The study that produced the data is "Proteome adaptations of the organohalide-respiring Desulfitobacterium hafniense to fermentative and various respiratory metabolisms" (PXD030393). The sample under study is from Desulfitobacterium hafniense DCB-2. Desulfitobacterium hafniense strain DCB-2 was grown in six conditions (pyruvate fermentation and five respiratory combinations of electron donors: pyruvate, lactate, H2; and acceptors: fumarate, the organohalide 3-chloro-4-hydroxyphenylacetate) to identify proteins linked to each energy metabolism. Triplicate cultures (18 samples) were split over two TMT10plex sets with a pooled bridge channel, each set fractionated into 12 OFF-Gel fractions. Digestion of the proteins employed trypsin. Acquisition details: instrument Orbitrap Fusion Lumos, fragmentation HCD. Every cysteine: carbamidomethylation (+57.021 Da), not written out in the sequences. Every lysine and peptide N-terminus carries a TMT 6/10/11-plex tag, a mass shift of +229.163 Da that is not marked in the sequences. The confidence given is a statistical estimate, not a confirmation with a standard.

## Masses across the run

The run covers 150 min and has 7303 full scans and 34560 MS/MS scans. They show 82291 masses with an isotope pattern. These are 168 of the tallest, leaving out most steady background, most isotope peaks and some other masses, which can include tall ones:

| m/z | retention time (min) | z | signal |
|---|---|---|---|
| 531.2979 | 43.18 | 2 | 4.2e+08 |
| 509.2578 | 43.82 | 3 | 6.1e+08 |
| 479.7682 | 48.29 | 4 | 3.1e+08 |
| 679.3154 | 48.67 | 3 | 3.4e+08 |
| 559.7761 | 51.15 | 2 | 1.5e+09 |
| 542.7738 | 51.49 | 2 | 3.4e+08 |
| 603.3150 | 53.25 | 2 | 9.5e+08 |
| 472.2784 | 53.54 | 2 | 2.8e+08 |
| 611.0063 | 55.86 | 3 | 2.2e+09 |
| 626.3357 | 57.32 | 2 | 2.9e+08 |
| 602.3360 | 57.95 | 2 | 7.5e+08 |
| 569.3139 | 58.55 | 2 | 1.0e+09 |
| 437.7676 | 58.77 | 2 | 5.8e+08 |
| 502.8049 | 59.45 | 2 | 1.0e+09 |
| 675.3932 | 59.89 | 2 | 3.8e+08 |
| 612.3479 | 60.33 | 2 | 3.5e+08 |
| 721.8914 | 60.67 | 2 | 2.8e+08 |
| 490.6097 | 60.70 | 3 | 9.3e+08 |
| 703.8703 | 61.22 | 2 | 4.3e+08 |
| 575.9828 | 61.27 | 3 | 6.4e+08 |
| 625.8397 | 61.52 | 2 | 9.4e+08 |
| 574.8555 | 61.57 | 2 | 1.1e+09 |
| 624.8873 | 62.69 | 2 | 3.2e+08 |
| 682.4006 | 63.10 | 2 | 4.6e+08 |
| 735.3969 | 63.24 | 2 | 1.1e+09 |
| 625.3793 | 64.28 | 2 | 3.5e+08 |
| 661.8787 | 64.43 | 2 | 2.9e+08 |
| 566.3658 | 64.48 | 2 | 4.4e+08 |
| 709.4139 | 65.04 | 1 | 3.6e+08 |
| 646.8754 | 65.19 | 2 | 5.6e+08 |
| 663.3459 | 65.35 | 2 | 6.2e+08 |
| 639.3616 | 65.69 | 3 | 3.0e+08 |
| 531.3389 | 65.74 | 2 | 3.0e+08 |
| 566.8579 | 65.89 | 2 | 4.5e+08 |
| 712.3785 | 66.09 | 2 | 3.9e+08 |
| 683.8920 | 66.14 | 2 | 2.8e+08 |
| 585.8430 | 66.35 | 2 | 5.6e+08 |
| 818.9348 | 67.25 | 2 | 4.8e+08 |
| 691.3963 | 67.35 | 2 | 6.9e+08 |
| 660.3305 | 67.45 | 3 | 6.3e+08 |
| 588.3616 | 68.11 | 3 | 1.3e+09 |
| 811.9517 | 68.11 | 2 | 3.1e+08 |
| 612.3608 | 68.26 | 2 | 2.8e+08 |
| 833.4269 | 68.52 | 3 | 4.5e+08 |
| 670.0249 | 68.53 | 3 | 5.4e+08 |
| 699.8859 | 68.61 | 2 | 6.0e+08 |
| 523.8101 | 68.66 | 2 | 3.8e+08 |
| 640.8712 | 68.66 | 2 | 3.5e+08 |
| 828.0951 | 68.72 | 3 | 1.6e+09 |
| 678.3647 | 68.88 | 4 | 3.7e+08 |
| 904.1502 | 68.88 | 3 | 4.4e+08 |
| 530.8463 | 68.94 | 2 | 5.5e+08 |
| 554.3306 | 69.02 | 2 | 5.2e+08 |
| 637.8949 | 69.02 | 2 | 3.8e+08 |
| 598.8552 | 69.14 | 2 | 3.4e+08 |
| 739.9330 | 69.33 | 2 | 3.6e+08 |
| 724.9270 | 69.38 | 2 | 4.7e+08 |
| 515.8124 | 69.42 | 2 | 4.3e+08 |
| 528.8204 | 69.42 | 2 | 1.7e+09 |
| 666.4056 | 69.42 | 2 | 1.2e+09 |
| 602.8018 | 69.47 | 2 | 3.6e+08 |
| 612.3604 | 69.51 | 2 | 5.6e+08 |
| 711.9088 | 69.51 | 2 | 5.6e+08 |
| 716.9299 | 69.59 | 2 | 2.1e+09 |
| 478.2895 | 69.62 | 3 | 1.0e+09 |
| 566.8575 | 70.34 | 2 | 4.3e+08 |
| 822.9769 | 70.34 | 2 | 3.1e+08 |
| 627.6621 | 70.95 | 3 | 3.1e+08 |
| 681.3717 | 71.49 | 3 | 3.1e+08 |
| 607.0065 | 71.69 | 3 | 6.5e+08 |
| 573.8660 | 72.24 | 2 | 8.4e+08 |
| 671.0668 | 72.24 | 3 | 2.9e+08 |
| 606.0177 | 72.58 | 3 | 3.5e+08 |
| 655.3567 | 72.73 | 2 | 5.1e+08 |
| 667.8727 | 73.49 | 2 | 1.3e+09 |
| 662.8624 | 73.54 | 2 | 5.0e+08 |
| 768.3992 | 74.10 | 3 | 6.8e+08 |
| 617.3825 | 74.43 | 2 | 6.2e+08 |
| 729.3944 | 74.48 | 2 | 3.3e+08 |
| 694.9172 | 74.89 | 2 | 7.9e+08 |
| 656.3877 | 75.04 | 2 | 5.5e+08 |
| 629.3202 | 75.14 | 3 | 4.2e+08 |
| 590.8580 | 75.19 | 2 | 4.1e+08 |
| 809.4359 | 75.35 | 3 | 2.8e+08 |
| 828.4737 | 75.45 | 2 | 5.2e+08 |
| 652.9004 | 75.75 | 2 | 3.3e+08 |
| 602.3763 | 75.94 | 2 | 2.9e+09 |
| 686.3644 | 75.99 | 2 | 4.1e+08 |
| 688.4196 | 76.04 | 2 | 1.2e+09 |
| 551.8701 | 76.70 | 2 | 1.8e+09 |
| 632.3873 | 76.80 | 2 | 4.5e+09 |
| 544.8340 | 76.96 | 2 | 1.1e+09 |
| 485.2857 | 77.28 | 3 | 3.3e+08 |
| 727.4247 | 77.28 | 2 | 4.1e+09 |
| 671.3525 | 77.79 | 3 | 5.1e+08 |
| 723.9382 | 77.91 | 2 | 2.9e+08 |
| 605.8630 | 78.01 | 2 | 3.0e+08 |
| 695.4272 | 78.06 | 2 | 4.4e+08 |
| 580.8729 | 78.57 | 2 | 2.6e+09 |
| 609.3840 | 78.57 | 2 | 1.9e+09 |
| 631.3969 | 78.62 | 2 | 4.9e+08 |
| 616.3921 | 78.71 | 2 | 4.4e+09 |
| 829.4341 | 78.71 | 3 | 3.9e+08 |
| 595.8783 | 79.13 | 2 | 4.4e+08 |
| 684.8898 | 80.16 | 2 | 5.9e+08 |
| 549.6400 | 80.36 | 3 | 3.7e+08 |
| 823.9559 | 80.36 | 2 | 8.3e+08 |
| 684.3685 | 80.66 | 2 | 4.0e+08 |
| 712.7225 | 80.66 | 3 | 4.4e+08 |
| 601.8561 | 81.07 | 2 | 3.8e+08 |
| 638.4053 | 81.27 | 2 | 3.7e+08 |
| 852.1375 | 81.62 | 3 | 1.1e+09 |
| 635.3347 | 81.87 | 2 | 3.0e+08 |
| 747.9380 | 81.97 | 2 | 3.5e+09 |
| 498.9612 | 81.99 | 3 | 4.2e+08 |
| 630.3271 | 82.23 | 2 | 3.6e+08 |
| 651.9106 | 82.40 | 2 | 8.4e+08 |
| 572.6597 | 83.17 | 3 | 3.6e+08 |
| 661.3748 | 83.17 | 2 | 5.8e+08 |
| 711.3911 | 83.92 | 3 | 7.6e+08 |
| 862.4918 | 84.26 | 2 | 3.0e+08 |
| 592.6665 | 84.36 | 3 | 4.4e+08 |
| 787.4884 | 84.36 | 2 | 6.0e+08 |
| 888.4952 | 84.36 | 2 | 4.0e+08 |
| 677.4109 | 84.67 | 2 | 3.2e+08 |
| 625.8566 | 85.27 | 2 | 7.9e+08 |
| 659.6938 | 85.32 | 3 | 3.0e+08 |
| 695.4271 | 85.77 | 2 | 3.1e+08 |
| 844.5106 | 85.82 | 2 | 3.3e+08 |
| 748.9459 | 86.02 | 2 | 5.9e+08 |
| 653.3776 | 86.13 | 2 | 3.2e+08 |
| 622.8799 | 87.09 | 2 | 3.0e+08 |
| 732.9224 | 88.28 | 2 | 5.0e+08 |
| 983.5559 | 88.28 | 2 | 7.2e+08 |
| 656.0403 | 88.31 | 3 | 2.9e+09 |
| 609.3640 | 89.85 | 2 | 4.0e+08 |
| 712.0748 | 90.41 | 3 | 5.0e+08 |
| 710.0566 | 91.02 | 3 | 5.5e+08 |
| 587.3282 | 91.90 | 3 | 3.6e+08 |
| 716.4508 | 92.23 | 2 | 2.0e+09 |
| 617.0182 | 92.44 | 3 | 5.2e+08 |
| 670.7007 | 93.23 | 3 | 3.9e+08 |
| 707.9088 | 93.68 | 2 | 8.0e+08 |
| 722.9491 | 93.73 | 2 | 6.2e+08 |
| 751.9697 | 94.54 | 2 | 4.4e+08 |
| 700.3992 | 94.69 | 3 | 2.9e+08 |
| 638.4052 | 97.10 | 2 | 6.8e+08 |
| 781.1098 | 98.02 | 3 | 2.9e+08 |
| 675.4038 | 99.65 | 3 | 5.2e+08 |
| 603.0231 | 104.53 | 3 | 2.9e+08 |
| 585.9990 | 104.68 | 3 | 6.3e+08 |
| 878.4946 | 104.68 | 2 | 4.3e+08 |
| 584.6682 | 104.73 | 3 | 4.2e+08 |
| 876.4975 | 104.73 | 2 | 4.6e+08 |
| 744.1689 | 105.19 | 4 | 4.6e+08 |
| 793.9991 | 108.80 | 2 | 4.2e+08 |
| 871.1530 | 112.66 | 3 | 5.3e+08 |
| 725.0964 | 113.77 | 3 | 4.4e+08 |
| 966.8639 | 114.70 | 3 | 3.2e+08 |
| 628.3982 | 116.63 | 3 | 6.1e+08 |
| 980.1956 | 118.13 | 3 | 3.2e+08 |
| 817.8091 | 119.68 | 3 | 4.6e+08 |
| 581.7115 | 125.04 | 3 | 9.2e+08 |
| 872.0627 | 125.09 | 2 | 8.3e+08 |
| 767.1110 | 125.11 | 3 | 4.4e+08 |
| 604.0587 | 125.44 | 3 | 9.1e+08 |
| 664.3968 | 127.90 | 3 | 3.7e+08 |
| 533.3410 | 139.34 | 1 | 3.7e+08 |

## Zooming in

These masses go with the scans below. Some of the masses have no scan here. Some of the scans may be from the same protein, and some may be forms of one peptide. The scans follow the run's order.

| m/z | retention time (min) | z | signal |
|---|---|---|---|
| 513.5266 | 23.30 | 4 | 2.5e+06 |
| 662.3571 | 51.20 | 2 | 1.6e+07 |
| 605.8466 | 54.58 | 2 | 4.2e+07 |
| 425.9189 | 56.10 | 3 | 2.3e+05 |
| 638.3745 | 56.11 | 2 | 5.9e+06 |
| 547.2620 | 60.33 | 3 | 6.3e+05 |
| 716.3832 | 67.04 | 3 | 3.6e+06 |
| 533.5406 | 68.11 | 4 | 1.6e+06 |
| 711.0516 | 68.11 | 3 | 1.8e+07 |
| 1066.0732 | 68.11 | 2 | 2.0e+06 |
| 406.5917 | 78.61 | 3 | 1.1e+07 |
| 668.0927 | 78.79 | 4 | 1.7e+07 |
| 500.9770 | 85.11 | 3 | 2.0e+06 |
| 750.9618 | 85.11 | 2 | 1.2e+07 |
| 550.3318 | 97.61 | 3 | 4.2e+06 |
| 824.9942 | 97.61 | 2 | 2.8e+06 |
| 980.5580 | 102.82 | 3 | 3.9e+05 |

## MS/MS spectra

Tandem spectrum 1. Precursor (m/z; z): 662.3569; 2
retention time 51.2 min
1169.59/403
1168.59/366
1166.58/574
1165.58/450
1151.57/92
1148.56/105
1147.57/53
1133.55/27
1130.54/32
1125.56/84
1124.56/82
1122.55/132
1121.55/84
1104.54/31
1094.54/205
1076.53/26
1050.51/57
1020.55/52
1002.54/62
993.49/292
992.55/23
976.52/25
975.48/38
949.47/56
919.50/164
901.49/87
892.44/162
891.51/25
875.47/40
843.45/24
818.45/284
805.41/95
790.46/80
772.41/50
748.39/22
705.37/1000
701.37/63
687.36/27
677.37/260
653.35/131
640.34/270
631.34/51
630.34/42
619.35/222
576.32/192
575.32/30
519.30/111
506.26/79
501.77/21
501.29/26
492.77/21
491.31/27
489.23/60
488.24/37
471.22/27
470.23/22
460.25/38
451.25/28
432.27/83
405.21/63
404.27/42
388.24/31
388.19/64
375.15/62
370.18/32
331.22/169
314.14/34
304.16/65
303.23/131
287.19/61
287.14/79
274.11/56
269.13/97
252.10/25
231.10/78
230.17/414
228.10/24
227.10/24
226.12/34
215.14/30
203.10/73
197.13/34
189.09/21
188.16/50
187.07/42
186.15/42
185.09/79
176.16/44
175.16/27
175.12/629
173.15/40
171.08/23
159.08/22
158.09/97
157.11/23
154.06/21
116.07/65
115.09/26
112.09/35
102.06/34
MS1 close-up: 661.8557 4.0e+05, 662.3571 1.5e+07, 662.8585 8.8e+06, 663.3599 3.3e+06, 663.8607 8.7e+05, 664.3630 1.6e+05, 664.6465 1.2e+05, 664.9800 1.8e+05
Top hit: TTSGEITTER
Certainty: 0.99
Source protein: Transport permease protein (Dhaf_4466, B8FVR7)
Assignments: imm E at 102.06 | imm R-17 at 112.09 | y1-18 at 157.11 | y1-17 at 158.09 | internal GE-28 at 159.08 | internal TS-18 at 171.08 | y1 at 175.12 | internal TT-18 at 185.09 | internal GE at 187.07 | internal TS at 189.09 | internal IT-18 at 197.13 | internal TT at 203.10 | internal IT at 215.14 | whole tag at 230.17 | internal TE at 231.10 | internal SGE at 274.11 | y2-17 at 287.14 | a1 at 303.23 | y2 at 304.16 | b1 at 331.22 | internal TSGE at 375.15 | y3-17 at 388.19 | a2 at 404.27 | y3 at 405.21 | b2 at 432.27 | y9-18(2+) at 488.24 | y4-17 at 489.23 | a3 at 491.31 | b3-18 at 501.29 | y4 at 506.26 | b3 at 519.30 | b4 at 576.32 | y5 at 619.35 | parent-18(2+) at 653.35 | a5 at 677.37 | b5-18 at 687.36 | b5 at 705.37 | y6 at 748.39 | a6 at 790.46 | y7 at 805.41 | b6 at 818.45 | a7 at 891.51 | y8 at 892.44 | b7-18 at 901.49 | b7 at 919.50 | y9-18 at 975.48 | a8 at 992.55 | y9 at 993.49 | b8-18 at 1002.54 | b8 at 1020.55

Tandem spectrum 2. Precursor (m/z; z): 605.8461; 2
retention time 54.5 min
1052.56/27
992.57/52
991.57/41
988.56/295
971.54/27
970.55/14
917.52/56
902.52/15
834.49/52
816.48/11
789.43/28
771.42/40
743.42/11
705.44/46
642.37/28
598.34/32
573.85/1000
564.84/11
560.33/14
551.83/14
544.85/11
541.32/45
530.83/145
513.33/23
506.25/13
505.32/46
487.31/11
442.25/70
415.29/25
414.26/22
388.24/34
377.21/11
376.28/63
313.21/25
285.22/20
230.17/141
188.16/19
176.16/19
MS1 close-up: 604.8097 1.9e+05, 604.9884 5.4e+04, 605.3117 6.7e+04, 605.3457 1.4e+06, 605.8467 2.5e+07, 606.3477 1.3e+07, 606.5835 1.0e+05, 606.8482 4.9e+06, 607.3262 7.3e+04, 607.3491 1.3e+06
Top hit: none found

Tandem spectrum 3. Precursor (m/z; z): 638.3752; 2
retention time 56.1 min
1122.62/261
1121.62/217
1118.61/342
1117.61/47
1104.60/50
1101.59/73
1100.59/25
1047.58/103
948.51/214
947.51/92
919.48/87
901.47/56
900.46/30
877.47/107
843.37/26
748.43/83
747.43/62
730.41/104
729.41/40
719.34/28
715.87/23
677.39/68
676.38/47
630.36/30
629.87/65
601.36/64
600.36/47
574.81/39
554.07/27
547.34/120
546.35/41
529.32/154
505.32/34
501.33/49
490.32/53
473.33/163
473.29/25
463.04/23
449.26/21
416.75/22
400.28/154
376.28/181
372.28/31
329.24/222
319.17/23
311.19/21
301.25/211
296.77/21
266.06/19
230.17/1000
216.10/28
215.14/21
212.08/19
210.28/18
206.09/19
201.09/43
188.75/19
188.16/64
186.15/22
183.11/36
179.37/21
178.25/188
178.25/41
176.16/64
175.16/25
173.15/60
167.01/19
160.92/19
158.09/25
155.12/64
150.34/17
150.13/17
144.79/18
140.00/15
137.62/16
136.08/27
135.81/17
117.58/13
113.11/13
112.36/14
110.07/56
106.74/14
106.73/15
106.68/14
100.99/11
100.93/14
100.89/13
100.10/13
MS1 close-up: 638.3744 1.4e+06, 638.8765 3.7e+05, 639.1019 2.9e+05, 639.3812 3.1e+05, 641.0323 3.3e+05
Top hit: VAEAEGNK
Certainty: 0.99
Source protein: Rubrerythrin (Dhaf_2295, B8FT92)
Assignments: whole tag at 230.17 | a1 at 301.25 | b1 at 329.24 | a2 at 372.28 | y1 at 376.28 | b2 at 400.28 | y2-17 at 473.29 | y2 at 490.32 | a3 at 501.33 | b3 at 529.32 | y3 at 547.34 | b4 at 600.36 | y4 at 676.38 | b5 at 729.41 | y5-17 at 730.41 | y5 at 747.43 | b7 at 900.46 | y7 at 947.51

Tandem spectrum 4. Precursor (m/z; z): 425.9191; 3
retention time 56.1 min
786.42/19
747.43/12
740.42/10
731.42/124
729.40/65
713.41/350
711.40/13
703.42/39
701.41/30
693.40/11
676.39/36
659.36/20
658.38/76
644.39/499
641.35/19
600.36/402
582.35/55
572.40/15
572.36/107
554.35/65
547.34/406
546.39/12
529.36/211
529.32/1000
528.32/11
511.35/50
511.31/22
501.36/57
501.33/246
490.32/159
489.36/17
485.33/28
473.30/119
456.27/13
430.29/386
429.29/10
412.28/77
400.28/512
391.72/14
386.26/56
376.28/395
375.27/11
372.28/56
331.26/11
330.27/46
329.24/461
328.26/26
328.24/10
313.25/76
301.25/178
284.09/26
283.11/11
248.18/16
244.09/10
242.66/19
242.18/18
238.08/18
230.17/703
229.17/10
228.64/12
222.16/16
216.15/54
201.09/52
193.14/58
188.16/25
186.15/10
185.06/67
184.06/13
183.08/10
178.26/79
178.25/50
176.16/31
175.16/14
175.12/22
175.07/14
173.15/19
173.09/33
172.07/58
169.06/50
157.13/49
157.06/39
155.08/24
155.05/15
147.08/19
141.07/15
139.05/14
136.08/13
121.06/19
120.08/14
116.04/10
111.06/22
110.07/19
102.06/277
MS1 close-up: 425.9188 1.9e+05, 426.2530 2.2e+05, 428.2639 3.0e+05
The same neutral mass as scan 3, at another charge and at about the same time. Shared peaks include that scan's b3, b4, b5, y1, y2, y3, y4 and y5.
Top hit: VAEAEGNK
Certainty: 0.99
Source protein: Rubrerythrin (Dhaf_2295, B8FT92)
Assignments: imm E at 102.06 | internal GN at 172.07 | internal AE-28 at 173.09 | internal AE-18 at 183.08 | internal AE at 201.09 | whole tag at 230.17 | a1 at 301.25 | b1 at 329.24 | a2 at 372.28 | y1 at 376.28 | b2 at 400.28 | y2-17 at 473.30 | y2 at 490.32 | a3 at 501.33 | b3-18 at 511.31 | b3 at 529.32 | y3 at 547.34 | a4 at 572.36 | b4-18 at 582.35 | b4 at 600.36 | y4-18 at 658.38 | y4-17 at 659.36 | y4 at 676.39 | a5 at 701.41 | b5-18 at 711.40 | b5 at 729.40 | y5 at 747.43 | b6 at 786.42

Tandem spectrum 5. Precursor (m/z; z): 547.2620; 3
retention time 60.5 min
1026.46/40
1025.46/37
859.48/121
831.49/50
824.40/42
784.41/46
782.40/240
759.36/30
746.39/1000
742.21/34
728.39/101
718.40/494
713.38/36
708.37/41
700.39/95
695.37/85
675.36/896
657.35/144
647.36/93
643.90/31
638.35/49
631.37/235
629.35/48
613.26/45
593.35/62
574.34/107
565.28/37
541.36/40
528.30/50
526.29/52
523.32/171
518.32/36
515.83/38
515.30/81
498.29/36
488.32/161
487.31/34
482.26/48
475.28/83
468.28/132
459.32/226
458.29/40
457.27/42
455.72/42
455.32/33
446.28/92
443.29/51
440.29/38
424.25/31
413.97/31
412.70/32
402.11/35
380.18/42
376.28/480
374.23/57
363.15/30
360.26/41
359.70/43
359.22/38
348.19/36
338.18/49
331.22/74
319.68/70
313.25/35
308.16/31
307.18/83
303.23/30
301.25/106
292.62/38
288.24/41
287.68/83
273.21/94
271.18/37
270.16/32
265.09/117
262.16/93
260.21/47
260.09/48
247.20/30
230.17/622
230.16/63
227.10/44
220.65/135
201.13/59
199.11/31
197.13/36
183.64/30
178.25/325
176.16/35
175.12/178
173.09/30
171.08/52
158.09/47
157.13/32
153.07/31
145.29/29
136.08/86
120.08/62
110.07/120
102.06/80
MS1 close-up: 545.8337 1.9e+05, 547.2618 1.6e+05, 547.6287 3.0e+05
Top hit: THM[Oxidation]SDDDFSAIR
Certainty: 0.75
Source protein: Alkylhydroperoxidase (Dhaf_2207, B8FSN0), if the peptide is right
Assignments: imm H at 110.07 | imm F at 120.08 | y1-17 at 158.09 | y1 at 175.12 | whole tag at 230.17 | y2-17 at 271.18 | a1 at 303.23 | b3(2+) at 308.16 | b1 at 331.22 | a2 at 440.29 | y4 at 446.28 | b2 at 468.28 | y5 at 593.35 | b4-64 at 638.35 | y6 at 708.37 | y9 at 1025.46 | y9 M+1 at 1026.46

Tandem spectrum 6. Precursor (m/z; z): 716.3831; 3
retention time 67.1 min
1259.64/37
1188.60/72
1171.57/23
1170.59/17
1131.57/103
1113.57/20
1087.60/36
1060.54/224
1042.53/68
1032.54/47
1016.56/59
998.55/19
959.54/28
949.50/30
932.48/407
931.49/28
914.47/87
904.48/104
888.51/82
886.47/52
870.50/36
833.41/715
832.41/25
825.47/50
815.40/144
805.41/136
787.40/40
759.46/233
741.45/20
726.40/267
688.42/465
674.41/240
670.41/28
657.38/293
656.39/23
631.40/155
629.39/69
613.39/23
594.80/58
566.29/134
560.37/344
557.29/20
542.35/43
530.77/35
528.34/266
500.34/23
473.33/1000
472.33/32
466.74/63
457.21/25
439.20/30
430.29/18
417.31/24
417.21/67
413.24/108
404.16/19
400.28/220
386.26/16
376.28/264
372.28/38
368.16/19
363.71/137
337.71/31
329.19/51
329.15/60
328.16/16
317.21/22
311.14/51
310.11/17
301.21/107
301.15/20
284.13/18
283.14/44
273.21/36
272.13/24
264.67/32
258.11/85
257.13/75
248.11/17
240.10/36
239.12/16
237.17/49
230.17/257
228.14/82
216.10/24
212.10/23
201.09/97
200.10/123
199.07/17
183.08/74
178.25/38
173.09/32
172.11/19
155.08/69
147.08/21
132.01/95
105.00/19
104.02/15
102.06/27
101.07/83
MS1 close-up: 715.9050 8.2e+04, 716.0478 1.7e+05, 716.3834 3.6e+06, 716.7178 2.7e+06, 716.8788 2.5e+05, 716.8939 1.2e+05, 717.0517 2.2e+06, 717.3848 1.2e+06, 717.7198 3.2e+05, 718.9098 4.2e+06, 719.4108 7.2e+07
Top hit: unassigned

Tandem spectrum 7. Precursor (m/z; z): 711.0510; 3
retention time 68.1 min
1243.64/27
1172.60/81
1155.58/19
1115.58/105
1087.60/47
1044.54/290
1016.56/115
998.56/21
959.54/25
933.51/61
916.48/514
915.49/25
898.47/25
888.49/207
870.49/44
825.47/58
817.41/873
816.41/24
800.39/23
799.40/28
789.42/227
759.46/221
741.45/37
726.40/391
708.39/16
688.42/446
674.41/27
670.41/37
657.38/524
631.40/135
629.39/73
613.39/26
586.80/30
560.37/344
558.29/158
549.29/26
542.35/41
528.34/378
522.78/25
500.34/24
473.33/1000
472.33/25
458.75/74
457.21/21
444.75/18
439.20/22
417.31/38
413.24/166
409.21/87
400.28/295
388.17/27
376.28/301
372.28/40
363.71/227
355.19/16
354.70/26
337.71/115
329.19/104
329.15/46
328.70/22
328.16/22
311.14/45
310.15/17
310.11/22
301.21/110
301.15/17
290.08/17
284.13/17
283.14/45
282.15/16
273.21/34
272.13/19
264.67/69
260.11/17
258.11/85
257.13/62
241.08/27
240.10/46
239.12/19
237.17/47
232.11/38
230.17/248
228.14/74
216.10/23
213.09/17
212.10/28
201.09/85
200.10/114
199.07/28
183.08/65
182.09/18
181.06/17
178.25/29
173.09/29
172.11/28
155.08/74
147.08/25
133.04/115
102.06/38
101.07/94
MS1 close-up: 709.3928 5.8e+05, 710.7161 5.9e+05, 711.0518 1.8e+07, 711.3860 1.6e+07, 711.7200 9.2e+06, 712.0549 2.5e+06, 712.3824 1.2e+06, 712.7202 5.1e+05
Top hit: AVQECVQAGAEAGASPK
Certainty: 0.99
Source protein: 2-hydroxy-3-oxopropionate reductase (Dhaf_1173, B8G116)
Assignments: imm Q at 101.07 | imm E at 102.06 | imm C(cam) at 133.04 | internal QA-28 at 172.11 | internal AE-28 at 173.09 | internal AE-18 at 183.08 | internal QA at 200.10 | internal AE at 201.09 | internal GAS at 216.10 | internal VQ at 228.14 | whole tag at 230.17 | internal CV-28 at 232.11 | y2(2+) at 237.17 | internal QE-18 at 240.10 | internal QAG at 257.13 | internal QE at 258.11 | internal CV at 260.11 | internal AEA at 272.13 | a1 at 273.21 | internal EC at 290.08 | b1 at 301.21 | internal QAGA at 328.16 | internal AGAE at 329.15 | a2 at 372.28 | y1 at 376.28 | internal CVQ at 388.17 | b2 at 400.28 | y2 at 473.33 | a3 at 500.34 | b3 at 528.34 | y3-18 at 542.35 | y3 at 560.37 | y4-18 at 613.39 | a4 at 629.39 | y4 at 631.40 | b4 at 657.38 | y5-18 at 670.41 | y5 at 688.42 | y6-18 at 741.45 | y6 at 759.46 | a5 at 789.42 | b5-18 at 799.40 | b5-17 at 800.39 | b5 at 817.41 | y7-18 at 870.49 | a6 at 888.49 | b6-18 at 898.47 | b6 at 916.48 | y8 at 959.54 | y9-18 at 998.56 | y9 at 1016.56 | b7 at 1044.54 | y10 at 1087.60 | b8 at 1115.58 | b9-17 at 1155.58 | b9 at 1172.60 | b10 at 1243.64

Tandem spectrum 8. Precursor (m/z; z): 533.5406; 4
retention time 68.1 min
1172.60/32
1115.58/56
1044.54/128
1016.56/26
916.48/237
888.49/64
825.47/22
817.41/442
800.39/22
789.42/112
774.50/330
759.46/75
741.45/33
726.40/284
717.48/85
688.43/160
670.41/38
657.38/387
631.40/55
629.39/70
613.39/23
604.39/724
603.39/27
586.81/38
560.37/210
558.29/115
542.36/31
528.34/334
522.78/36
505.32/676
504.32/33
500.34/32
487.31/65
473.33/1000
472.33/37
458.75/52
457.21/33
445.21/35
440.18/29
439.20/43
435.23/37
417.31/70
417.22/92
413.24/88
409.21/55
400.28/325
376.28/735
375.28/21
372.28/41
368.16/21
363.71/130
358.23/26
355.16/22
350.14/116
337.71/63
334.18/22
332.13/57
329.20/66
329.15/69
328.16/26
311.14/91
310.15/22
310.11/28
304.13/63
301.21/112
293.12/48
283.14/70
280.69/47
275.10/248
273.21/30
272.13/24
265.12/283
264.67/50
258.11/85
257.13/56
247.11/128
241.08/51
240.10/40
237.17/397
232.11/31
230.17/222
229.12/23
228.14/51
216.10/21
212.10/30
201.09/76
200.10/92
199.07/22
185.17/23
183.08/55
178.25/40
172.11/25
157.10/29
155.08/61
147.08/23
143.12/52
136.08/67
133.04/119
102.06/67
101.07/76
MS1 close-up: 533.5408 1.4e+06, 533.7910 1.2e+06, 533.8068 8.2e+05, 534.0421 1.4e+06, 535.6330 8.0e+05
The same neutral mass as scan 7, at another charge and at about the same time. Shared peaks include that scan's b9, y1, y2, y2(2+), y3, y4, y5 and y6.
Top hit: AVQECVQAGAEAGASPK
Certainty: 0.99
Source protein: 2-hydroxy-3-oxopropionate reductase (Dhaf_1173, B8G116)
Assignments: imm Q at 101.07 | imm E at 102.06 | imm C(cam) at 133.04 | internal QA-28 at 172.11 | internal AE-18 at 183.08 | internal QA at 200.10 | internal AE at 201.09 | internal GAS at 216.10 | internal VQ at 228.14 | whole tag at 230.17 | y2(2+) at 237.17 | internal QE-18 at 240.10 | internal QAG at 257.13 | internal QE at 258.11 | internal AEA at 272.13 | a1 at 273.21 | y3(2+) at 280.69 | b1 at 301.21 | internal QAGA at 328.16 | internal AGAE at 329.15 | a2 at 372.28 | y1 at 376.28 | b2 at 400.28 | y2 at 473.33 | a3 at 500.34 | b3 at 528.34 | y3-18 at 542.36 | y3 at 560.37 | y4-18 at 613.39 | a4 at 629.39 | y4 at 631.40 | b4 at 657.38 | y5-18 at 670.41 | y5 at 688.43 | y6-18 at 741.45 | y6 at 759.46 | a5 at 789.42 | b5-17 at 800.39 | b5 at 817.41 | a6 at 888.49 | b6 at 916.48 | b7 at 1044.54 | b8 at 1115.58 | b9 at 1172.60

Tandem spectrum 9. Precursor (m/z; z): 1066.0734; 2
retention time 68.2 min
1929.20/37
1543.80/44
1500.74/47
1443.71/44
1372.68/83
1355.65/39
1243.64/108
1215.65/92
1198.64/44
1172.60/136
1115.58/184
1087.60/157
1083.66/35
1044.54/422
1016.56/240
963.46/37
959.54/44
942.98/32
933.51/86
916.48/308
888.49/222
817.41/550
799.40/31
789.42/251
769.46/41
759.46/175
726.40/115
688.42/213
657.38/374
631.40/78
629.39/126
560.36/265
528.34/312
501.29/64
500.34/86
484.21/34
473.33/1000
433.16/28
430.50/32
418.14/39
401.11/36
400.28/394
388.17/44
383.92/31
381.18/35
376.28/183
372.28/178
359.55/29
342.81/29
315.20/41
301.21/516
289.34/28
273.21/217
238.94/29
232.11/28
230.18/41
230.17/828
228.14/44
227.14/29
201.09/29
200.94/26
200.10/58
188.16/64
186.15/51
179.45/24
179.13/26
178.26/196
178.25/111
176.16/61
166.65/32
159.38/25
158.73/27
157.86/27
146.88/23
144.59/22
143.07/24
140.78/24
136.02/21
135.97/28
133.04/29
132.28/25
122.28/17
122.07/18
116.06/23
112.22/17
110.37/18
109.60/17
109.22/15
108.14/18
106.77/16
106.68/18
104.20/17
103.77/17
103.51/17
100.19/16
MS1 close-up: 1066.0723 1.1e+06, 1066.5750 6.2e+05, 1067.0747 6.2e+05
The same neutral mass as scan 8, in a different charge state and at about the same time. Shared peaks include that scan's b8, b9, y1, y2, y3, y4, y5 and y6.
Top hit: AVQECVQAGAEAGASPK
Certainty: 0.99
Source protein: 2-hydroxy-3-oxopropionate reductase (Dhaf_1173, B8G116)
Assignments: imm C(cam) at 133.04 | internal QA at 200.10 | internal AE at 201.09 | internal VQ at 228.14 | whole tag at 230.17 | a1 at 273.21 | b1 at 301.21 | a2 at 372.28 | y1 at 376.28 | internal CVQ at 388.17 | b2 at 400.28 | internal QEC at 418.14 | y2 at 473.33 | a3 at 500.34 | b3 at 528.34 | y3 at 560.36 | a4 at 629.39 | y4 at 631.40 | b4 at 657.38 | y5 at 688.42 | y6 at 759.46 | a5 at 789.42 | b5-18 at 799.40 | b5 at 817.41 | b6 at 916.48 | y8 at 959.54 | y9 at 1016.56 | b7 at 1044.54 | y10 at 1087.60 | b8 at 1115.58 | b9 at 1172.60 | y11-17 at 1198.64 | y11 at 1215.65 | b10 at 1243.64 | b11-17 at 1355.65 | b11 at 1372.68 | b12 at 1443.71 | b13 at 1500.74

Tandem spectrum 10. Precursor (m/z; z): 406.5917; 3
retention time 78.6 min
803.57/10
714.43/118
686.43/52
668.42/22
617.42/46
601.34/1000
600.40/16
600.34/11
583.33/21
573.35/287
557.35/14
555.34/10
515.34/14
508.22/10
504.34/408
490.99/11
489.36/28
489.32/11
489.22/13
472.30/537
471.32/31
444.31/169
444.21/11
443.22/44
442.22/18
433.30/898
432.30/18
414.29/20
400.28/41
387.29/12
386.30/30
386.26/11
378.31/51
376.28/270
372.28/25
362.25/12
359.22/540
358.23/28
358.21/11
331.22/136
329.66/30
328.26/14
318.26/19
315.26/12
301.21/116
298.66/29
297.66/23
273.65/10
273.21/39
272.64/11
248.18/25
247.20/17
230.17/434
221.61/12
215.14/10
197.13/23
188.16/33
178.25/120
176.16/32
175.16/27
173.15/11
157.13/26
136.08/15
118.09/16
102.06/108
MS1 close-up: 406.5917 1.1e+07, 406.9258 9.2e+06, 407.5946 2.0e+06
Top hit: ELELAGK
Certainty: 0.98
Source protein: Rubrerythrin (Dhaf_2295, B8FT92)
Assignments: imm E at 102.06 | whole tag at 230.17 | a1 at 331.22 | b1 at 359.22 | y1 at 376.28 | y2 at 433.30 | a2 at 444.31 | b2 at 472.30 | y3 at 504.34 | a3 at 573.35 | b3-18 at 583.33 | y4-17 at 600.40 | b3 at 601.34 | y4 at 617.42 | a4 at 686.43 | b4 at 714.43

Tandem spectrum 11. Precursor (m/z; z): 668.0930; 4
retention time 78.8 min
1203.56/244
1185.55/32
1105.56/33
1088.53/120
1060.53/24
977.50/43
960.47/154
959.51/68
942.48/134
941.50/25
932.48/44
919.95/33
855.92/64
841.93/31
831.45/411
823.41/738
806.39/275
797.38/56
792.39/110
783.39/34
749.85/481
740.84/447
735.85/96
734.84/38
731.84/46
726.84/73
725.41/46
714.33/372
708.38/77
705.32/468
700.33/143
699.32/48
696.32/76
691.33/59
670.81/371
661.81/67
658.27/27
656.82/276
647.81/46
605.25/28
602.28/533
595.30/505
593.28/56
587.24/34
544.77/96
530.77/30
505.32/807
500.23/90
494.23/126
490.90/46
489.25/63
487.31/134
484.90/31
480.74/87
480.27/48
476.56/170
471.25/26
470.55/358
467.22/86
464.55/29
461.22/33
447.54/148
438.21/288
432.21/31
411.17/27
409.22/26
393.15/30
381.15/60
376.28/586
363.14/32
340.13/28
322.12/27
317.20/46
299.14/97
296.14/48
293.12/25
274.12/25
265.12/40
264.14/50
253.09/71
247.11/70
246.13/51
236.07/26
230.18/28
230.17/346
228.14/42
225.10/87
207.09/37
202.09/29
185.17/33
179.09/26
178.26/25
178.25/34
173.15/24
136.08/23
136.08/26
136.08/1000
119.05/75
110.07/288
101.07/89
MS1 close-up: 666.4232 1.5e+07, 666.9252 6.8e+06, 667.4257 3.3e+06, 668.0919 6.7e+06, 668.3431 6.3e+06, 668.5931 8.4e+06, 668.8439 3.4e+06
Top hit: SYDLDHQDHSALVQYYEK
Certainty: 0.99
Source protein: 2-hydroxy-3-oxopropionate reductase (Dhaf_1173, B8G116)
Assignments: imm Q at 101.07 | imm H at 110.07 | imm Y at 136.08 | internal HS-18 at 207.09 | internal HS at 225.10 | internal VQ at 228.14 | whole tag at 230.17 | internal DH at 253.09 | internal YE-28 at 265.12 | internal YE at 293.12 | internal HSA at 296.14 | b1 at 317.20 | internal DHS-18 at 322.12 | internal DHS at 340.13 | y1 at 376.28 | internal DHQ at 381.15 | internal HSAL at 409.22 | internal DHSA at 411.17 | b9(3+) at 447.54 | y5-18(2+) at 471.25 | b10(3+) at 476.56 | b2 at 480.27 | b6(2+) at 480.74 | y2-18 at 487.31 | b11(3+) at 500.23 | y2 at 505.32 | b7(2+) at 544.77 | b8-18(2+) at 593.28 | b3 at 595.30 | b8(2+) at 602.28 | b9-18(2+) at 661.81 | b9(2+) at 670.81 | b10-18(2+) at 705.32 | b4 at 708.38 | b10(2+) at 714.33 | b11-18(2+) at 740.84 | b11(2+) at 749.85 | b12-18(2+) at 797.38 | b12(2+) at 806.39 | b5 at 823.41 | y4 at 831.45 | b13(2+) at 855.92 | b14(2+) at 919.95 | a6 at 932.48 | y5-18 at 941.50 | y5-17 at 942.48 | y5 at 959.51 | b6 at 960.47 | a7 at 1060.53 | b7 at 1088.53 | b8-18 at 1185.55 | b8 at 1203.56

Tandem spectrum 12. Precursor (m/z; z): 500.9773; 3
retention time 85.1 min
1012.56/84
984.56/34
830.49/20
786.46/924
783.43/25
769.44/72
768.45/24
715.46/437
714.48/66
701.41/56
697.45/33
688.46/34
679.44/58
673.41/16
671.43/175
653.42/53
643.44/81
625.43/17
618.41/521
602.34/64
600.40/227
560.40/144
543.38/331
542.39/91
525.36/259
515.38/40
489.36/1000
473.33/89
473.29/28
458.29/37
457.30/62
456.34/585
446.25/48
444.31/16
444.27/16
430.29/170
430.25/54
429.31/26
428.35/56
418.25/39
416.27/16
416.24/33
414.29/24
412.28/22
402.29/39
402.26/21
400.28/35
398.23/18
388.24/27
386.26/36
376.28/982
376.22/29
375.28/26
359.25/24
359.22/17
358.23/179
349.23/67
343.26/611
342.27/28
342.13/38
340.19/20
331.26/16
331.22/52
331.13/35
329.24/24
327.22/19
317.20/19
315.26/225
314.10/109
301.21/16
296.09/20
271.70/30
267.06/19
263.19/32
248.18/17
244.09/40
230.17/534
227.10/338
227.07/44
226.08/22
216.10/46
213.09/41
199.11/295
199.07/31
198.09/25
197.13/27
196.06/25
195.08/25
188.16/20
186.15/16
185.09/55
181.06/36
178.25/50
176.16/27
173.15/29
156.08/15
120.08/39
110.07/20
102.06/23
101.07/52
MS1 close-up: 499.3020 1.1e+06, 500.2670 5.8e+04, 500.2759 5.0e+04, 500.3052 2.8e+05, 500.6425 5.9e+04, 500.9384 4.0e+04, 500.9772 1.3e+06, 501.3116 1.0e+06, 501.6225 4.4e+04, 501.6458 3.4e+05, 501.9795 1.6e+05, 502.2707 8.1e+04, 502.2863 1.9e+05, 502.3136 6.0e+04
Top hit: ILSQDPEIK
Certainty: 0.99
Source protein: Protein-glutamate methylesterase/protein-glutamine glutaminase (cheB, Q24T61)
Assignments: imm Q at 101.07 | imm E at 102.06 | internal DP-28 at 185.09 | internal SQ-18 at 198.09 | internal PE-28 at 199.11 | internal DP at 213.09 | internal SQ at 216.10 | internal PE at 227.10 | whole tag at 230.17 | internal QD at 244.09 | a1 at 315.26 | internal SQD at 331.13 | internal PEI at 340.19 | internal DPE at 342.13 | b1 at 343.26 | y4-18(2+) at 349.23 | y4(2+) at 358.23 | y1-17 at 359.25 | y1 at 376.28 | a2 at 428.35 | b2 at 456.34 | y2 at 489.36 | a3 at 515.38 | b3-18 at 525.36 | b3 at 543.38 | y3-18 at 600.40 | y3 at 618.41 | a4 at 643.44 | b4-18 at 653.42 | b4 at 671.43 | y4-18 at 697.45 | y4 at 715.46 | b5-18 at 768.45 | b5-17 at 769.44 | b5 at 786.46 | y5 at 830.49 | a7 at 984.56 | b7 at 1012.56

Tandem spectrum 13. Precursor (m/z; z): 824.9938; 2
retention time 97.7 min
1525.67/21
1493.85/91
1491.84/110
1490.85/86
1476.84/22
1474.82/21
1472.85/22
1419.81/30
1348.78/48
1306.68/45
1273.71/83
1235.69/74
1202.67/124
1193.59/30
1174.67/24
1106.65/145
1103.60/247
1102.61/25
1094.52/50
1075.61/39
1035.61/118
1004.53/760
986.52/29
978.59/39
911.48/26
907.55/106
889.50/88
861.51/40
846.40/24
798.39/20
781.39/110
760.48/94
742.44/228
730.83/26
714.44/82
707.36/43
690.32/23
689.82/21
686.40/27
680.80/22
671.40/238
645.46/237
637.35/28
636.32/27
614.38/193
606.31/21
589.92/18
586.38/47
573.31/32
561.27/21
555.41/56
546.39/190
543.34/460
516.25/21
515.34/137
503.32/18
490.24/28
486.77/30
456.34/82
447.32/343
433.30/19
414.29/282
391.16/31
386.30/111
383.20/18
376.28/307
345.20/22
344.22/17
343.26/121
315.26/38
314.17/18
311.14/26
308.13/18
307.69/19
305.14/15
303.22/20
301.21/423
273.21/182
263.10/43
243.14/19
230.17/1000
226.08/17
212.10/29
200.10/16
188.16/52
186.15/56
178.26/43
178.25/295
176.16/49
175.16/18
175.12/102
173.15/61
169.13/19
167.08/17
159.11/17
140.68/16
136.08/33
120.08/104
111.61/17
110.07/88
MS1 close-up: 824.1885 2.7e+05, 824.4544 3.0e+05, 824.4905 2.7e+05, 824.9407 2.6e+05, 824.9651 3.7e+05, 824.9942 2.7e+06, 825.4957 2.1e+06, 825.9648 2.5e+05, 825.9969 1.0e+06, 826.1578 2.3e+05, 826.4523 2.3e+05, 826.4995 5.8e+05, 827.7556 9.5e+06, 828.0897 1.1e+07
Top hit: ALEAGAFDVVAK
Certainty: 0.99
Source protein: Protein-glutamate methylesterase/protein-glutamine glutaminase (cheB, Q24T61)
Assignments: imm F at 120.08 | internal AGA at 200.10 | whole tag at 230.17 | internal LE at 243.14 | internal FD at 263.10 | a1 at 273.21 | b1 at 301.21 | internal LEA at 314.17 | y1 at 376.28 | a2 at 386.30 | internal GAFD at 391.16 | b2 at 414.29 | y2 at 447.32 | a3 at 515.34 | b3 at 543.34 | y3 at 546.39 | a4 at 586.38 | b4 at 614.38 | y4 at 645.46 | b5 at 671.40 | a6 at 714.44 | b6 at 742.44 | y5 at 760.48 | a7 at 861.51 | b7 at 889.50 | y6 at 907.55 | y7 at 978.59 | b8-18 at 986.52 | b8 at 1004.53 | y8 at 1035.61 | a9 at 1075.61 | b9 at 1103.60 | y9 at 1106.65 | a10 at 1174.67 | b10 at 1202.67 | y10 at 1235.69 | b11 at 1273.71 | y11 at 1348.78

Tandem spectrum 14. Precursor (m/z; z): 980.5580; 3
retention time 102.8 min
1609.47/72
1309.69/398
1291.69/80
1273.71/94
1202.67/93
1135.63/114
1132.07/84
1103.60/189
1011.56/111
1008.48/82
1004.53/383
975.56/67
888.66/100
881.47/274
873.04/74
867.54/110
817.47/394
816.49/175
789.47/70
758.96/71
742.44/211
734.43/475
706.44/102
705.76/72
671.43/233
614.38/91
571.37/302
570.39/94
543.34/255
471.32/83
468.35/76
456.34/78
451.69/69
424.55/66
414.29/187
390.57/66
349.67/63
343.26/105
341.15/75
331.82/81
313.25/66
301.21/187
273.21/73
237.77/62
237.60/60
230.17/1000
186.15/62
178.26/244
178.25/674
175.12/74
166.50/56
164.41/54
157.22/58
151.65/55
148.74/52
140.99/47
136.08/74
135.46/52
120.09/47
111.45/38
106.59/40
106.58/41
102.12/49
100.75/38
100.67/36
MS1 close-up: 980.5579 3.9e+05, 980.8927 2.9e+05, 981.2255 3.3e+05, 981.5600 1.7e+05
Compared with scan 13, the neutral mass is about 1290.68 Da heavier. Recurring here: that scan's b2, b3, b4, b6, b8, b9, b10 and b11.
Top hit: ALEAGAFDVVAKPSGGPGADIQALAR
Certainty: 0.99
Source protein: Protein-glutamate methylesterase/protein-glutamine glutaminase (cheB, Q24T61)
Assignments: y1 at 175.12 | whole tag at 230.17 | a1 at 273.21 | b1 at 301.21 | internal PGAD at 341.15 | b2 at 414.29 | b3 at 543.34 | b4 at 614.38 | y6 at 671.43 | b6 at 742.44 | b8 at 1004.53 | y10 at 1011.56 | b9 at 1103.60 | b10 at 1202.67 | b11 at 1273.71 | y14-18 at 1291.69 | y14 at 1309.69

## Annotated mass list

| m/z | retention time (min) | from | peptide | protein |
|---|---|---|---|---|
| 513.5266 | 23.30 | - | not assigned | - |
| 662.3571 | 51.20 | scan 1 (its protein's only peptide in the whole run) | TTSGEITTER | Transport permease protein (B8FVR7) (rests on one peptide) |
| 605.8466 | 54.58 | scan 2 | not assigned | - |
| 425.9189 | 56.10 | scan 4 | VAEAEGNK | Rubrerythrin (B8FT92) |
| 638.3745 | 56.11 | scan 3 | VAEAEGNK | Rubrerythrin (B8FT92) |
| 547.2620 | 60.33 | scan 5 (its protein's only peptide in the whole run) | THM[Oxidation]SDDDFSAIR (uncertain) | Alkylhydroperoxidase (B8FSN0), if the peptide is right (rests on one peptide) |
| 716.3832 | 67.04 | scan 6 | not assigned | - |
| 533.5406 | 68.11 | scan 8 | AVQECVQAGAEAGASPK | 2-hydroxy-3-oxopropionate reductase (B8G116) |
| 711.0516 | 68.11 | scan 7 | AVQECVQAGAEAGASPK | 2-hydroxy-3-oxopropionate reductase (B8G116) |
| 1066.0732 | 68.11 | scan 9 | AVQECVQAGAEAGASPK | 2-hydroxy-3-oxopropionate reductase (B8G116) |
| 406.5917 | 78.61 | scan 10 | ELELAGK | Rubrerythrin (B8FT92) |
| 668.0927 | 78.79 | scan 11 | SYDLDHQDHSALVQYYEK | 2-hydroxy-3-oxopropionate reductase (B8G116) |
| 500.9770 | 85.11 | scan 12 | ILSQDPEIK | cheB |
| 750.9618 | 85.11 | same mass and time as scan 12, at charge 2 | ILSQDPEIK | cheB |
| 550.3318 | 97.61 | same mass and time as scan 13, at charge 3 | ALEAGAFDVVAK | cheB |
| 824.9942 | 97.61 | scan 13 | ALEAGAFDVVAK | cheB |
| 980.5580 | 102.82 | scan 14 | ALEAGAFDVVAKPSGGPGADIQALAR | cheB |

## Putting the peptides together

- Scans 3, 4 and 10: 2 peptides of Rubrerythrin (Dhaf_2295, B8FT92). These scans cover residues 57-63 and 92-99 of its 164 residues.
- Scans 7, 8, 9 and 11: 2 peptides of 2-hydroxy-3-oxopropionate reductase (Dhaf_1173, B8G116). These scans cover residues 35-51 and 269-286 of its 296 residues.
- Scans 12, 13 and 14: 3 peptides of Protein-glutamate methylesterase/protein-glutamine glutaminase (cheB, Q24T61). These scans cover residues 26-34 and 100-125 of its 392 residues.